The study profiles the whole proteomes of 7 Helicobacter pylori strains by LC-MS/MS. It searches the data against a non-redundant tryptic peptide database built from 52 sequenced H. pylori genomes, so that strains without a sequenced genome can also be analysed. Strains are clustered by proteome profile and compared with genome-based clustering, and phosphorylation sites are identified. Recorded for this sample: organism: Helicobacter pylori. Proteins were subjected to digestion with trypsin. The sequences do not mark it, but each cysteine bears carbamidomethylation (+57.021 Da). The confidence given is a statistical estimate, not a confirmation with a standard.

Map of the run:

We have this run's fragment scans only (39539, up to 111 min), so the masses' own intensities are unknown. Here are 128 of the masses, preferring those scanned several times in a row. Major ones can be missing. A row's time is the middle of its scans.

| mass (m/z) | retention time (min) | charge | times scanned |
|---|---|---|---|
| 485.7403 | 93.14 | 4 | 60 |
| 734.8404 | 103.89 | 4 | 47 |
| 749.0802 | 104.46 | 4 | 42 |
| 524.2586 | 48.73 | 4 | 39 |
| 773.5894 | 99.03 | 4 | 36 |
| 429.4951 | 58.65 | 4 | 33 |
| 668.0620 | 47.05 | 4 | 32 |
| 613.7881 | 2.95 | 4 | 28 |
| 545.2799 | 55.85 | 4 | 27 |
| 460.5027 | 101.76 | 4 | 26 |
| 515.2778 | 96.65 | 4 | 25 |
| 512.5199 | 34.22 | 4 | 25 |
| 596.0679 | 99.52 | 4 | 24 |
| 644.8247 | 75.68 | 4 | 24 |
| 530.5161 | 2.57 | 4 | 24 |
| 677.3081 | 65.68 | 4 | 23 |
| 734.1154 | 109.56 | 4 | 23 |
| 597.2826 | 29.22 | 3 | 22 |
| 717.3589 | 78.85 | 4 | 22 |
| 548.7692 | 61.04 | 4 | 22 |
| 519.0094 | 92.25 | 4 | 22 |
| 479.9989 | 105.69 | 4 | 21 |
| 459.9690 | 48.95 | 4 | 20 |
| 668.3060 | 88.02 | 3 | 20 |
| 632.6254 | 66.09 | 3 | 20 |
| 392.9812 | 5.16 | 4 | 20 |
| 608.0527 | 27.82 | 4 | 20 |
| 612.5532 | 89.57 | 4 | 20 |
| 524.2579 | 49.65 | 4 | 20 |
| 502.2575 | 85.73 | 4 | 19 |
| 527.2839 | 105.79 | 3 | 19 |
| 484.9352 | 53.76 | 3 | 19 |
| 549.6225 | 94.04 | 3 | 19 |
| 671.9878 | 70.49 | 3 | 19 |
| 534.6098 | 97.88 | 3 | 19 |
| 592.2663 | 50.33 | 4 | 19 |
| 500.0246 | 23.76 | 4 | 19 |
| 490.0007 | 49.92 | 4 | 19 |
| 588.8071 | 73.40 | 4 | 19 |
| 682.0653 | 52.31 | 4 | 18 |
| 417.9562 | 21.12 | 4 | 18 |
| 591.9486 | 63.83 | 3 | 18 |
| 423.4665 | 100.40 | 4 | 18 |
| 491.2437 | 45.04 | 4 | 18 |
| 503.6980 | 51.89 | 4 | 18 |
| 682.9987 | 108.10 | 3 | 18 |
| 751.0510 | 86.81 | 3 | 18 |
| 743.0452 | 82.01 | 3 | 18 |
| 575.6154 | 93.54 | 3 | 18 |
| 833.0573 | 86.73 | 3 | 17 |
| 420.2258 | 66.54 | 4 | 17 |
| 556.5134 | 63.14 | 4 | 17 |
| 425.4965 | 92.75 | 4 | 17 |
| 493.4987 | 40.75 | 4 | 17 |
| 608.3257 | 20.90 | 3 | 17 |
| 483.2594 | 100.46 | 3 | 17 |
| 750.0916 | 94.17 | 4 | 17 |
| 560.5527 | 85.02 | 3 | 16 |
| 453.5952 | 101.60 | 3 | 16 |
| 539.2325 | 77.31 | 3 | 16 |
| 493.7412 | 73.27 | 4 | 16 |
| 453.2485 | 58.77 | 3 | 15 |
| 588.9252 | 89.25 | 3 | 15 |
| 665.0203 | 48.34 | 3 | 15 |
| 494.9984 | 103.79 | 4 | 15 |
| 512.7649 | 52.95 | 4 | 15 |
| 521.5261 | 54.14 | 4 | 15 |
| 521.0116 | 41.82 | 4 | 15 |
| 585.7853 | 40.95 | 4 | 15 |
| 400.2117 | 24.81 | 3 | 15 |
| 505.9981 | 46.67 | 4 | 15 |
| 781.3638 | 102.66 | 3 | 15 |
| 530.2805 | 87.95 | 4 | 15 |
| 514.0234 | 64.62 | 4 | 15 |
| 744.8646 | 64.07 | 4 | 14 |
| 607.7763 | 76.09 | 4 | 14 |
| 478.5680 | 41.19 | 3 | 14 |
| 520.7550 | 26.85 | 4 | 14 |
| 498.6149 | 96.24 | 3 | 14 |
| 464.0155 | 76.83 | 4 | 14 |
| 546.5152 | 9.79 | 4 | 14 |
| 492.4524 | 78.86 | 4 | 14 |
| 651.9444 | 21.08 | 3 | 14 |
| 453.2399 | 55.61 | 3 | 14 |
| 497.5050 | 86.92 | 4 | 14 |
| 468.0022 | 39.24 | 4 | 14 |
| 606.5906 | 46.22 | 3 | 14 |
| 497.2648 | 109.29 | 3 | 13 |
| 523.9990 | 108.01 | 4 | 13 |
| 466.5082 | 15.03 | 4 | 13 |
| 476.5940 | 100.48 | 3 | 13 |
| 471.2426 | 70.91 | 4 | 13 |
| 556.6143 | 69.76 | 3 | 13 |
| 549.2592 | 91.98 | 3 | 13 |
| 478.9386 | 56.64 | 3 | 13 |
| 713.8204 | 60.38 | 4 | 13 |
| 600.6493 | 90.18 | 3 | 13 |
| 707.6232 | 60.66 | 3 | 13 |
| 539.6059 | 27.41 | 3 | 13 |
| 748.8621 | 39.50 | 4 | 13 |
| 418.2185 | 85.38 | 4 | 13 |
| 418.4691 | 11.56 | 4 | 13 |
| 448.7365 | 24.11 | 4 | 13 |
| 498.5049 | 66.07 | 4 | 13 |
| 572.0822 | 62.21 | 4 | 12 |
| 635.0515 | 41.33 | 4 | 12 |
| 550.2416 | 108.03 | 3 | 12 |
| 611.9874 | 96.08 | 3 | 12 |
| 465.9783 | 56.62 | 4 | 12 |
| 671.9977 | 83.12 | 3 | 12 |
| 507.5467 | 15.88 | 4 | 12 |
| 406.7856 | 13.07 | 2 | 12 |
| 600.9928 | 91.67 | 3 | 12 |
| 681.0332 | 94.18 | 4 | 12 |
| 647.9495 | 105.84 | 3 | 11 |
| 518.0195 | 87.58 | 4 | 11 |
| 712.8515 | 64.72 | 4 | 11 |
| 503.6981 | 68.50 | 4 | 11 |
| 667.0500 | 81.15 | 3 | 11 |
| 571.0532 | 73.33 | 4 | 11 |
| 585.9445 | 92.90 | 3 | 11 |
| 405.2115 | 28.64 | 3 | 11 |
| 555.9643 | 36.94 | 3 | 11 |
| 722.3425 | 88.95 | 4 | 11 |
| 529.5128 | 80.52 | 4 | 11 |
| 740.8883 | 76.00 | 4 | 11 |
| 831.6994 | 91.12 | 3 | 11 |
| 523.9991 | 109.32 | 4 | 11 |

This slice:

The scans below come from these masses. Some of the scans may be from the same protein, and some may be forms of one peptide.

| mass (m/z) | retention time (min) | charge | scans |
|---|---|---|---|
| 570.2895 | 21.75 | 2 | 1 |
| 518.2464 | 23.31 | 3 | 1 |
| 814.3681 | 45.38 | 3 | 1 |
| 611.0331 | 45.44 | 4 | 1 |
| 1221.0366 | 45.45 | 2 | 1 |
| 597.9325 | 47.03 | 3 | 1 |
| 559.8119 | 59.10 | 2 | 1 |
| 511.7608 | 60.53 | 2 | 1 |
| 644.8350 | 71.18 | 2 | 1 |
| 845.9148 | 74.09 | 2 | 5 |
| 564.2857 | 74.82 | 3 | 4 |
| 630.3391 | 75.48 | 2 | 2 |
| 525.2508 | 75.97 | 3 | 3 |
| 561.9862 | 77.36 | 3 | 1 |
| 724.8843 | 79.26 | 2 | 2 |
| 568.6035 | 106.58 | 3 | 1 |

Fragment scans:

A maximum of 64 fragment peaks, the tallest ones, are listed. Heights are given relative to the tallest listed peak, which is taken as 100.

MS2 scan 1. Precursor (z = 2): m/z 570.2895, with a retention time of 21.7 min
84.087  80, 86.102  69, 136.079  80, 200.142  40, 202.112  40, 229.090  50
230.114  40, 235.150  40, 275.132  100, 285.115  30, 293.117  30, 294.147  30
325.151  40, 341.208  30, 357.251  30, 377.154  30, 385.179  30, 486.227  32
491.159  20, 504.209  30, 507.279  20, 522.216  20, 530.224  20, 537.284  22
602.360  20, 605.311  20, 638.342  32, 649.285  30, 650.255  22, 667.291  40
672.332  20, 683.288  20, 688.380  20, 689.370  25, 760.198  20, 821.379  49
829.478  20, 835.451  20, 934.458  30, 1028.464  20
Suggested sequence: unidentified

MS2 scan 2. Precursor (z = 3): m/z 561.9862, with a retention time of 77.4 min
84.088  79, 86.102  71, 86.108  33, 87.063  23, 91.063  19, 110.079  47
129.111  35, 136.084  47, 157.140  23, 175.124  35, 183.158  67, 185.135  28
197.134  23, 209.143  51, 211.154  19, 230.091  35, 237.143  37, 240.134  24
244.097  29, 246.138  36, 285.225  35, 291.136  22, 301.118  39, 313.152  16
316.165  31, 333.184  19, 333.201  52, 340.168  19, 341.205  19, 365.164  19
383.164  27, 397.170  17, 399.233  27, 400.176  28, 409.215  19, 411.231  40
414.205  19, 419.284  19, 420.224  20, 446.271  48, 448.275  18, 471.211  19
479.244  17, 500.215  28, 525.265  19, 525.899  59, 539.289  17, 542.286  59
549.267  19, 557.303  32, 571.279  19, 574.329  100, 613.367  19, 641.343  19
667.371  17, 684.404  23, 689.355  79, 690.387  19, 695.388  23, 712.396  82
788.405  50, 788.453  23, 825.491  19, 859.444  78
Suggested sequence: KIANDVAIAVDQLGTR
How sure: 99%
Peak annotations: 175.124 = y1 +R | 333.184 = y3 +GT | 446.271 = y4 +L | 574.329 = y5 +Q | 689.355 = y6 +D | 788.405 = y7 +V | 859.444 = y8 +A | 542.286 = b5 | 641.343 = b6 +V | 712.396 = b7 +A | 825.491 = b8 +I | 316.165 = y3-NH3 | 557.303 = y5-NH3 | 525.265 = b5-NH3 | 695.388 = b7-NH3 | 667.371 = b13-H2O++ | 285.225 = a3 | 613.367 = a6 | 684.404 = a7 | 301.118 = internal-AND | 400.176 = internal-ANDV | 129.111 = imm R

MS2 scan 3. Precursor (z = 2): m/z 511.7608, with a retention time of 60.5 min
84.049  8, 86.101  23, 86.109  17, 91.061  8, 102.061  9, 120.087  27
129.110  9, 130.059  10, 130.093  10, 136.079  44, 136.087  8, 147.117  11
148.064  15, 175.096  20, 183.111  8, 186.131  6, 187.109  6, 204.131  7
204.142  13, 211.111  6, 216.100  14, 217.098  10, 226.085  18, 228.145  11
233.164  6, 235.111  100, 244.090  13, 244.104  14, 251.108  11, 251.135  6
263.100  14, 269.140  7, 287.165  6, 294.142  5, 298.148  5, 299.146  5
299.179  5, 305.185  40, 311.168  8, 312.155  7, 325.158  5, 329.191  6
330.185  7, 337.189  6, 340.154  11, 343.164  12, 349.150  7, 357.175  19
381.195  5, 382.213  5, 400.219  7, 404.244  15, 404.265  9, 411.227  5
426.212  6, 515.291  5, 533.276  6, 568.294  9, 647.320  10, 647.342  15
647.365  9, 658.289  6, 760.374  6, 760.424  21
Suggested sequence: DFINEVTGK
How sure: 99%
Peak annotations: 147.117 = y1 +K | 204.131 = y2 +G | 305.185 = y3 +T | 404.244 = y4 +V | 533.276 = y5 +E | 647.342 = y6 +N | 760.424 = y7 +I | 263.100 = b2 +DF | 187.109 = y2-NH3 | 287.165 = y3-H2O | 515.291 = y5-H2O | 235.111 = a2 | 343.164 = internal-NEV | 357.175 = internal-INE

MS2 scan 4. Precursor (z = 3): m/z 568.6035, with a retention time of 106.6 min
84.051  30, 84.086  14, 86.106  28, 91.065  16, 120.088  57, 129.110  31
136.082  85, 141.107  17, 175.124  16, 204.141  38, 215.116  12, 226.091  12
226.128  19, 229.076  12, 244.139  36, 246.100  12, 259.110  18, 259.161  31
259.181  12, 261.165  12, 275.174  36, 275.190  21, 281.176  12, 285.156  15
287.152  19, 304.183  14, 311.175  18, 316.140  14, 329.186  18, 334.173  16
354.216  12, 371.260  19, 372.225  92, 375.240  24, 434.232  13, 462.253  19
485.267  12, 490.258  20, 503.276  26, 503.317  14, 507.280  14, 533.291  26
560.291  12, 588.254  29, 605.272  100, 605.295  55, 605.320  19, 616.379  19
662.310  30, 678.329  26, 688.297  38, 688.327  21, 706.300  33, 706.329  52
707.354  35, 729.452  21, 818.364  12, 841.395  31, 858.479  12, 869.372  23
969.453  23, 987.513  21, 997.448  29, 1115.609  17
Suggested sequence: RFWDTYQFGMPAGK
How sure: 99%
Peak annotations: 204.141 = y2 +GK | 275.174 = y3 +A | 372.225 = y4 +P | 503.276 = y5 +M | 560.291 = y6 +G | 707.354 = y7 +F | 304.183 = b2 +RF | 490.258 = b3 +W | 605.272 = b4 +D | 706.329 = b5 +T | 869.372 = b6 +Y | 997.448 = b7 +Q | 354.216 = y4-H2O | 818.364 = y8-NH3 | 287.152 = b2-NH3 | 588.254 = b4-NH3 | 688.327 = b5-H2O | 129.110 = a1 | 462.253 = a3 | 678.329 = a5 | 841.395 = a6 | 969.453 = a7

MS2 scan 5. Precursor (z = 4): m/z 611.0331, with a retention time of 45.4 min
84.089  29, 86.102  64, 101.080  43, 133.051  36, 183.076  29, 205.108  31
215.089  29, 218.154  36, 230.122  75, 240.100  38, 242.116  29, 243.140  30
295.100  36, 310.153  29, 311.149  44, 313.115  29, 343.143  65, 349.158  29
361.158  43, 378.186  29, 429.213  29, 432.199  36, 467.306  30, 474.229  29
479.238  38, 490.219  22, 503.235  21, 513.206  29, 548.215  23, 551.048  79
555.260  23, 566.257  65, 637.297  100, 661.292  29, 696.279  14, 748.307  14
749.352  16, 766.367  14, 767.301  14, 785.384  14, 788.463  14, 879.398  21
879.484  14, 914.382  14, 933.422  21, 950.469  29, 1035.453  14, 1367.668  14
Suggested sequence: MTQAQMTQLSNQEALEASTCAK
How sure: 99%
Peak annotations: 218.154 = y2 +AK | 378.186 = y3 +C | 479.238 = y4 +T | 566.257 = y5 +S | 637.297 = y6 +A | 766.367 = y7 +E | 879.398 = y8 +L | 950.469 = y9 +A | 661.292 = y12++ +NQE | 361.158 = b3 +MTQ | 432.199 = b4 +A | 310.153 = y6-H2O++ | 748.307 = y7-H2O | 933.422 = y9-NH3 | 215.089 = b2-H2O | 343.143 = b3-H2O | 205.108 = a2 | 243.140 = internal-LE | 429.213 = internal-TQAQ

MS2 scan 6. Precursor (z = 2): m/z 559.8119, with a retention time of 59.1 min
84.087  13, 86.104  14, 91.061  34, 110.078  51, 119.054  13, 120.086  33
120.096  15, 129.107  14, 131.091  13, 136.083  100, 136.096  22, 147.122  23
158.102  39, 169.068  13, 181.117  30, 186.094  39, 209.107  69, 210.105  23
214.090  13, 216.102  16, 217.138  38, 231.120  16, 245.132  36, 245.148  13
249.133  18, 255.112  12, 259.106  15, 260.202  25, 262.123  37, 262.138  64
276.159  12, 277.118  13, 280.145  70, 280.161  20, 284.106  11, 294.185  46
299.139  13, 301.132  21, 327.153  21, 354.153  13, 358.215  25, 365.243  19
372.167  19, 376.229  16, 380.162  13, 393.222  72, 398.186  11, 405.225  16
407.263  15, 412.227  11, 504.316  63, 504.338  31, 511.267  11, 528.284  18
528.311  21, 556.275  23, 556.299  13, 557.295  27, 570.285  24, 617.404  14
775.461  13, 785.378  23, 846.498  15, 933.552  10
Suggested sequence: NASAGTIPFLK
How sure: 90%
Peak annotations: 260.202 = y2 +LK | 407.263 = y3 +F | 504.316 = y4 +P | 617.404 = y5 +I | 775.461 = y7 +GT | 846.498 = y8 +A | 933.552 = y9 +S | 186.094 = b2 +NA | 255.112 = b3-H2O | 245.132 = a3
Another precursor seems to contribute: HAALYYGDSQFEFK, 3+, precursor 559.26. Ions: 209.107 = b2 | 280.145 = b3 | 294.185 = y2 | 393.222 = b4 | 570.285 = y4 | 785.378 = y6

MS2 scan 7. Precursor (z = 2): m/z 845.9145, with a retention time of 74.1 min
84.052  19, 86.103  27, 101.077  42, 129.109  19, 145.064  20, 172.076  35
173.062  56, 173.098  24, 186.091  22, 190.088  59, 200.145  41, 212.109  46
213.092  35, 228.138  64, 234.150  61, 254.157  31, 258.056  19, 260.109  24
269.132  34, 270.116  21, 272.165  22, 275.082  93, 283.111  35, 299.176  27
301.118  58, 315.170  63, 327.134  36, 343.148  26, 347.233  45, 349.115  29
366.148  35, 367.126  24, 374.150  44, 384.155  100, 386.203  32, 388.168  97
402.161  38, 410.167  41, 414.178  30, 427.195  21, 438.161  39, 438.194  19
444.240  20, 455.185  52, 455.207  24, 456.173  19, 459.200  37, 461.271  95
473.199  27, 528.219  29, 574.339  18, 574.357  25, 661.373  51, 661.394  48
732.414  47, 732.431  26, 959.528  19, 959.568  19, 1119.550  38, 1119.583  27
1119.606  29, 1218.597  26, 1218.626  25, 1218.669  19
Suggested sequence: DGQTAVCNLASINLSK
How sure: 99%
Peak annotations: 234.150 = y2 +SK | 347.233 = y3 +L | 461.271 = y4 +N | 574.357 = y5 +I | 661.394 = y6 +S | 732.431 = y7 +A | 959.568 = y9 +NL | 1119.583 = y10 +C | 1218.669 = y11 +V | 173.062 = b2 +DG | 301.118 = b3 +Q | 402.161 = b4 +T | 473.199 = b5 +A | 444.240 = y4-NH3 | 283.111 = b3-H2O | 384.155 = b4-H2O | 455.185 = b5-H2O | 456.173 = b5-NH3 | 145.064 = a2 | 254.157 = internal-TAV-H2O | 272.165 = internal-TAV | 299.176 = internal-NLA | 315.170 = internal-SIN | 374.150 = internal-VCN | 386.203 = internal-NLAS | 388.168 = internal-CNL | 459.200 = internal-CNLA

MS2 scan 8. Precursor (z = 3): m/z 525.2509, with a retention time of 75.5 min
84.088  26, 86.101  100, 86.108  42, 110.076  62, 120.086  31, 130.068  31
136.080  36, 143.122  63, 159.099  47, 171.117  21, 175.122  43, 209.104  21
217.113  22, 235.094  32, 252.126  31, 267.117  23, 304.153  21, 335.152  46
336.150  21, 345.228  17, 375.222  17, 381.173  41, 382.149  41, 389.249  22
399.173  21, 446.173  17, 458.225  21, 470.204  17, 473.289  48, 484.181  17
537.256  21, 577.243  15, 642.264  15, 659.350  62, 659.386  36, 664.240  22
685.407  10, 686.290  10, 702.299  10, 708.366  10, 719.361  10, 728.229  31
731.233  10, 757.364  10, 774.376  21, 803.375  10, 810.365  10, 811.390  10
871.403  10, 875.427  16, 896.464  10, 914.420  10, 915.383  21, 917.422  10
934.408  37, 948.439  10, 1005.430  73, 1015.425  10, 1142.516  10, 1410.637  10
Suggested sequence: GLFNHACDWQGLR
How sure: 99%
Peak annotations: 175.122 = y1 +R | 345.228 = y3 +GL | 473.289 = y4 +Q | 659.350 = y5 +W | 774.376 = y6 +D | 934.408 = y7 +C | 1005.430 = y8 +A | 1142.516 = y9 +H | 702.299 = y11++ +FN | 171.117 = b2 +GL | 915.383 = b8 | 757.364 = y6-NH3 | 917.422 = y7-NH3 | 143.122 = a2 | 399.173 = internal-FNH

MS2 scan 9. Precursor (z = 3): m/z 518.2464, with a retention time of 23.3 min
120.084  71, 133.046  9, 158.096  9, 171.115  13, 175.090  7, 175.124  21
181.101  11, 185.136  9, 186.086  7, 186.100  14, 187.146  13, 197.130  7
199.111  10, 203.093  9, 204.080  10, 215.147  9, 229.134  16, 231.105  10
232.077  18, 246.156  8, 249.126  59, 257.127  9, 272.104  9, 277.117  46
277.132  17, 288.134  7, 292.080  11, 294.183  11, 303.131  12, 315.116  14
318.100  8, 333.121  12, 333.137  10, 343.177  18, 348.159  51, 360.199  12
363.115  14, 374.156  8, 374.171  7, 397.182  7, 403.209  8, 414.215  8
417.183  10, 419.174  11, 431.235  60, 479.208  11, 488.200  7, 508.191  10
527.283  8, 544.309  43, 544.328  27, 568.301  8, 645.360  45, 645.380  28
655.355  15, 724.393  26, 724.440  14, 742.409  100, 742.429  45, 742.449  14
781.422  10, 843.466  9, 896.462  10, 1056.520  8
Suggested sequence: FEAMCATPTLANAR
How sure: 99%
Peak annotations: 175.124 = y1 +R | 246.156 = y2 +A | 360.199 = y3 +N | 431.235 = y4 +A | 544.328 = y5 +L | 645.360 = y6 +T | 742.429 = y7 +P | 843.466 = y8 +T | 277.117 = b2 +FE | 348.159 = b3 +A | 479.208 = b4 +M | 158.096 = y1-NH3 | 229.134 = y2-NH3 | 343.177 = y3-NH3 | 414.215 = y4-NH3 | 527.283 = y5-NH3 | 724.393 = y7-H2O | 896.462 = y9-H2O | 1056.520 = y10-H2O | 249.126 = a2 | 171.115 = internal-TP-CO | 181.101 = internal-TP-H2O | 186.086 = internal-AN | 199.111 = internal-TP | 204.080 = internal-CA-CO | 232.077 = internal-CA | 257.127 = internal-ANA | 292.080 = internal-MC | 315.116 = internal-CAT-H2O | 333.121 = internal-CAT | 363.115 = internal-AMC | 568.301 = internal-PTLANA | 120.084 = imm F | 133.046 = imm C(cam)

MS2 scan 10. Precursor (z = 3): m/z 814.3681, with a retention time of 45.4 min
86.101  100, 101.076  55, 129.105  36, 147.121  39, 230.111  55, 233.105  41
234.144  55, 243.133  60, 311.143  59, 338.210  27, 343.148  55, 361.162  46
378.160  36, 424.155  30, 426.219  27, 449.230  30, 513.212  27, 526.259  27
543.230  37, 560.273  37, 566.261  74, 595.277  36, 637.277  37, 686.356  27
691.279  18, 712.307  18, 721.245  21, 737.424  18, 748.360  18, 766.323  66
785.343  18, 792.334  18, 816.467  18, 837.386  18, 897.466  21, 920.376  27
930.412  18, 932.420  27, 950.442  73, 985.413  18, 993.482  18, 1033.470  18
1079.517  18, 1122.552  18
Suggested sequence: MTQAQMTQLSNQEALEASTCAK
How sure: 90%
Peak annotations: 566.261 = y5 | 637.277 = y6 +A | 766.323 = y7 +E | 950.442 = y9 +AL | 1079.517 = y10 +E | 361.162 = b3 +MTQ | 691.279 = b6 +AQM | 792.334 = b7 +T | 920.376 = b8 +Q | 1033.470 = b9 +L | 932.420 = y9-H2O | 595.277 = y11-H2O++ | 343.148 = b3-H2O | 543.230 = b5-NH3

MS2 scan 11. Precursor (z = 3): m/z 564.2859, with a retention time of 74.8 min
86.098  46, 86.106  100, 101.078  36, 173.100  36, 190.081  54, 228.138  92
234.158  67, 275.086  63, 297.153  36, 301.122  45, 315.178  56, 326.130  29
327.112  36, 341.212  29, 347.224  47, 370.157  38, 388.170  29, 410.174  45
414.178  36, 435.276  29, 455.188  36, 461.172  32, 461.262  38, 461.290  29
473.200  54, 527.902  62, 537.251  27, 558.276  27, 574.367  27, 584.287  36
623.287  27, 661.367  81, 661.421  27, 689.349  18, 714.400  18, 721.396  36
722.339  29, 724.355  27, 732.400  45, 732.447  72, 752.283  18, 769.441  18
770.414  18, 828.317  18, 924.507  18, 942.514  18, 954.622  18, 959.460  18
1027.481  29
Same neutral mass as scan 7, at another charge. The peaks in common include scan 7's b3, b5, y3, y4, y5 and y7.
Suggested sequence: DGQTAVCNLASINLSK
How sure: 90%
Peak annotations: 347.224 = y3 +LSK | 461.262 = y4 +N | 574.367 = y5 +I | 661.367 = y6 +S | 732.447 = y7 +A | 301.122 = b3 +DGQ | 473.200 = b5 +TA | 959.460 = b9 | 714.400 = y7-H2O | 942.514 = y9-NH3 | 455.188 = b5-H2O | 828.317 = b8-H2O | 558.276 = parent-H2O+++ | 388.170 = internal-CNL | 86.098 = imm L/I

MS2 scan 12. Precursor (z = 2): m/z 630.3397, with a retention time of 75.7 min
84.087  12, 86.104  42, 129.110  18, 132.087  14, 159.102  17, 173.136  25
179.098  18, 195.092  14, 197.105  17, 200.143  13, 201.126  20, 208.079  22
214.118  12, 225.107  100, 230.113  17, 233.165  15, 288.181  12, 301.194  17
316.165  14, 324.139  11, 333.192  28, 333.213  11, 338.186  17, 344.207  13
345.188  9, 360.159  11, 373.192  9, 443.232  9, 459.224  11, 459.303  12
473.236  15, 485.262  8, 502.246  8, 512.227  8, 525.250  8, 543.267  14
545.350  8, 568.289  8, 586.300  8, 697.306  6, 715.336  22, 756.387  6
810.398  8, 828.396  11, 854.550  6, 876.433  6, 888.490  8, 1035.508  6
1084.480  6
Suggested sequence: SHIFTEIVWK
How sure: 99%
Peak annotations: 333.192 = y2 +WK | 545.350 = y4 +IV | 338.186 = b3 +SHI | 485.262 = b4 +F | 586.300 = b5 +T | 715.336 = b6 +E | 828.396 = b7 +I | 316.165 = y2-NH3 | 568.289 = b5-H2O | 697.306 = b6-H2O | 810.398 = b7-H2O | 197.105 = a2

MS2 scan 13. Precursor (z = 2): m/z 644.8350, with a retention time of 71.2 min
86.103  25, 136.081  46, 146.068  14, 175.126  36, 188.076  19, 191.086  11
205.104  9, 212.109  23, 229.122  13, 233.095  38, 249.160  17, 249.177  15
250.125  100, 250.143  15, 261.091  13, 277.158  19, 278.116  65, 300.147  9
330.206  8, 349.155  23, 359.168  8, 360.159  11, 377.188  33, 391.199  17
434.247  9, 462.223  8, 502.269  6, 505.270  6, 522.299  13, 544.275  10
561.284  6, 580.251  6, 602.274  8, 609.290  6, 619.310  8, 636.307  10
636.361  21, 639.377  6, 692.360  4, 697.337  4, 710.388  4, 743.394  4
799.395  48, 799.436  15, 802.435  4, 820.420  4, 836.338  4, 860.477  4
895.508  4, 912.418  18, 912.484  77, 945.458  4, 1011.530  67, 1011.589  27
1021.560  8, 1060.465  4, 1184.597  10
Suggested sequence: NYVIYNAYLR
How sure: 99%
Peak annotations: 175.126 = y1 +R | 522.299 = y4 +AYL | 636.361 = y5 +N | 799.395 = y6 +Y | 912.484 = y7 +I | 1011.589 = y8 +V | 278.116 = b2 +NY | 377.188 = b3 +V | 434.247 = y3-NH3 | 505.270 = y4-NH3 | 619.310 = y5-NH3 | 895.508 = y7-NH3 | 261.091 = b2-NH3 | 359.168 = b3-H2O | 360.159 = b3-NH3 | 820.420 = b7-H2O | 250.125 = a2 | 636.307 = parent-NH3++ | 249.160 = internal-IY-CO | 277.158 = internal-IY | 349.155 = internal-YNA | 391.199 = internal-IYN

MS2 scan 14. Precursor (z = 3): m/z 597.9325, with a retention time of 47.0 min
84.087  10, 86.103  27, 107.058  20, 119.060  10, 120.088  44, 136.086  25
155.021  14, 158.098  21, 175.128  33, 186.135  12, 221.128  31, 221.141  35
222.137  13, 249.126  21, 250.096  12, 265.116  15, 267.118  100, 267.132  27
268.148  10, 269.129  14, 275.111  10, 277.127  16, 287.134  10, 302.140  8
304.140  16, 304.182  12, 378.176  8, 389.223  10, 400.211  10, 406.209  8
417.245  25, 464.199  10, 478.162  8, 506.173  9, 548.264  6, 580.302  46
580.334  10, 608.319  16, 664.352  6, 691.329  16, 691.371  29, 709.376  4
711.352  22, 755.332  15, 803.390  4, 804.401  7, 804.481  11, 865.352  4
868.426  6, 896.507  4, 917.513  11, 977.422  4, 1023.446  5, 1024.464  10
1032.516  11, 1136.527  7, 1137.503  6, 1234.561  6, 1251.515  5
Suggested sequence: no reliable match

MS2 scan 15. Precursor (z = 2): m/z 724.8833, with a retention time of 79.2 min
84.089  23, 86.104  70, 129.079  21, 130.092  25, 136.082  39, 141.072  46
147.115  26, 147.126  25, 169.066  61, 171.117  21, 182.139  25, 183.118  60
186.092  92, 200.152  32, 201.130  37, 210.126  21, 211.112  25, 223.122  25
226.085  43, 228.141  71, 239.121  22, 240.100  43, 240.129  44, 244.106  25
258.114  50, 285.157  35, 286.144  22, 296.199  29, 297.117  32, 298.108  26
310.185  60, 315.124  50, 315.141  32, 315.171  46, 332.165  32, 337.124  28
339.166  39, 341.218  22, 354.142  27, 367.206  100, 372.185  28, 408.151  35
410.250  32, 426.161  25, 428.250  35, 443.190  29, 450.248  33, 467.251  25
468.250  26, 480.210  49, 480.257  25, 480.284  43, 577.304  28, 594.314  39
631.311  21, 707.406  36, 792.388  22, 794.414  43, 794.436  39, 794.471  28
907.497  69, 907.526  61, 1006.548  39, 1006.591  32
Suggested sequence: ANEQVLSLNLGYK
How sure: 99%
Peak annotations: 147.115 = y1 +K | 310.185 = y2 +Y | 367.206 = y3 +G | 480.284 = y4 +L | 594.314 = y5 +N | 707.406 = y6 +L | 794.436 = y7 +S | 907.526 = y8 +L | 1006.591 = y9 +V | 186.092 = b2 +AN | 315.124 = b3 +E | 443.190 = b4 +Q | 577.304 = y5-NH3 | 169.066 = b2-NH3 | 297.117 = b3-H2O | 298.108 = b3-NH3 | 426.161 = b4-NH3 | 285.157 = internal-NLG | 315.171 = internal-SLN | 341.218 = internal-QVL | 428.250 = internal-QVLS

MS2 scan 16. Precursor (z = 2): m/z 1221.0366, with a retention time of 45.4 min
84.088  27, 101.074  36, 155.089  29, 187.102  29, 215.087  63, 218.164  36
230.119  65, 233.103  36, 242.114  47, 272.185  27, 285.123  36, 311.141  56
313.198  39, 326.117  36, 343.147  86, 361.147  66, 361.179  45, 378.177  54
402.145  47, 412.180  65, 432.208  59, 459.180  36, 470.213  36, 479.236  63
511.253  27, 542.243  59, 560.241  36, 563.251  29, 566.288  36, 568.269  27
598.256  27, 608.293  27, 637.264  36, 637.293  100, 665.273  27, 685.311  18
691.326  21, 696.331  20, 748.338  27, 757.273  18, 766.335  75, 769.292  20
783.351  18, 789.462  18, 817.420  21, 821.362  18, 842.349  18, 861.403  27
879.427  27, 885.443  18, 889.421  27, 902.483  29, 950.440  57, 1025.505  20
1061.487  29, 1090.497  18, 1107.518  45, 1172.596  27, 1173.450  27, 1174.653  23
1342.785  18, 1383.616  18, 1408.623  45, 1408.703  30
Same neutral mass as scan 5, in a different charge state and at about the same time. Shared peaks include that scan's b4, y3, y4 and y6.
Suggested sequence: MTQAQMTQLSNQEALEASTCAK
How sure: 99%
Peak annotations: 378.177 = y3 +CAK | 479.236 = y4 +T | 637.293 = y6 +AS | 766.335 = y7 +E | 879.427 = y8 +L | 950.440 = y9 +A | 1408.623 = y13 | 233.103 = b2 +MT | 361.147 = b3 +Q | 432.208 = b4 +A | 560.241 = b5 +Q | 748.338 = y7-H2O | 861.403 = y8-H2O | 1061.487 = y10-H2O | 696.331 = y13-NH3++ | 215.087 = b2-H2O | 343.147 = b3-H2O | 542.243 = b5-H2O | 459.180 = internal-SNQE

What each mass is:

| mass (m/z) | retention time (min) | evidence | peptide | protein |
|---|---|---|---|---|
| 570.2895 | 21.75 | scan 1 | no label | - |
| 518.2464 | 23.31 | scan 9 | FEAMCATPTLANAR | nrdA |
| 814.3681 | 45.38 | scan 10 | MTQAQMTQLSNQEALEASTCAK | hofF |
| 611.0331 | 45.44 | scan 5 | MTQAQMTQLSNQEALEASTCAK | hofF |
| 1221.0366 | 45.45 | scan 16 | MTQAQMTQLSNQEALEASTCAK | hofF |
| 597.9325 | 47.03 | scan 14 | no label | - |
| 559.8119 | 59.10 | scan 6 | NASAGTIPFLK | nrdA |
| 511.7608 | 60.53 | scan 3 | DFINEVTGK | hofF |
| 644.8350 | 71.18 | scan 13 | NYVIYNAYLR | hofF |
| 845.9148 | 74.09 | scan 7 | DGQTAVCNLASINLSK | nrdA |
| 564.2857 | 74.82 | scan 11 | DGQTAVCNLASINLSK | nrdA |
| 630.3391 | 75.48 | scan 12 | SHIFTEIVWK | hofF |
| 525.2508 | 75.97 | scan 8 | GLFNHACDWQGLR | nrdA |
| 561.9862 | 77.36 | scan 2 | KIANDVAIAVDQLGTR | nrdA |
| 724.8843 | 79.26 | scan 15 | ANEQVLSLNLGYK | hofF |
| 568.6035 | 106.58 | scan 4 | RFWDTYQFGMPAGK | hofF |

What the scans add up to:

- Scans 2, 6, 7, 8, 9 and 11: 5 peptides of Ribonucleoside-diphosphate reductase subunit alpha (nrdA, P55982). These scans cover residues 194-207, 264-289, 491-506 and 629-641 of its 788 residues.
- Scans 3, 4, 5, 10, 12, 13, 15 and 16: 6 peptides of Outer membrane beta-barrel protein HofF (hofF, A0ABD7CCT8). These scans cover residues 106-114, 154-175, 183-192, 329-342, 435-447 and 489-498 of its 499 residues.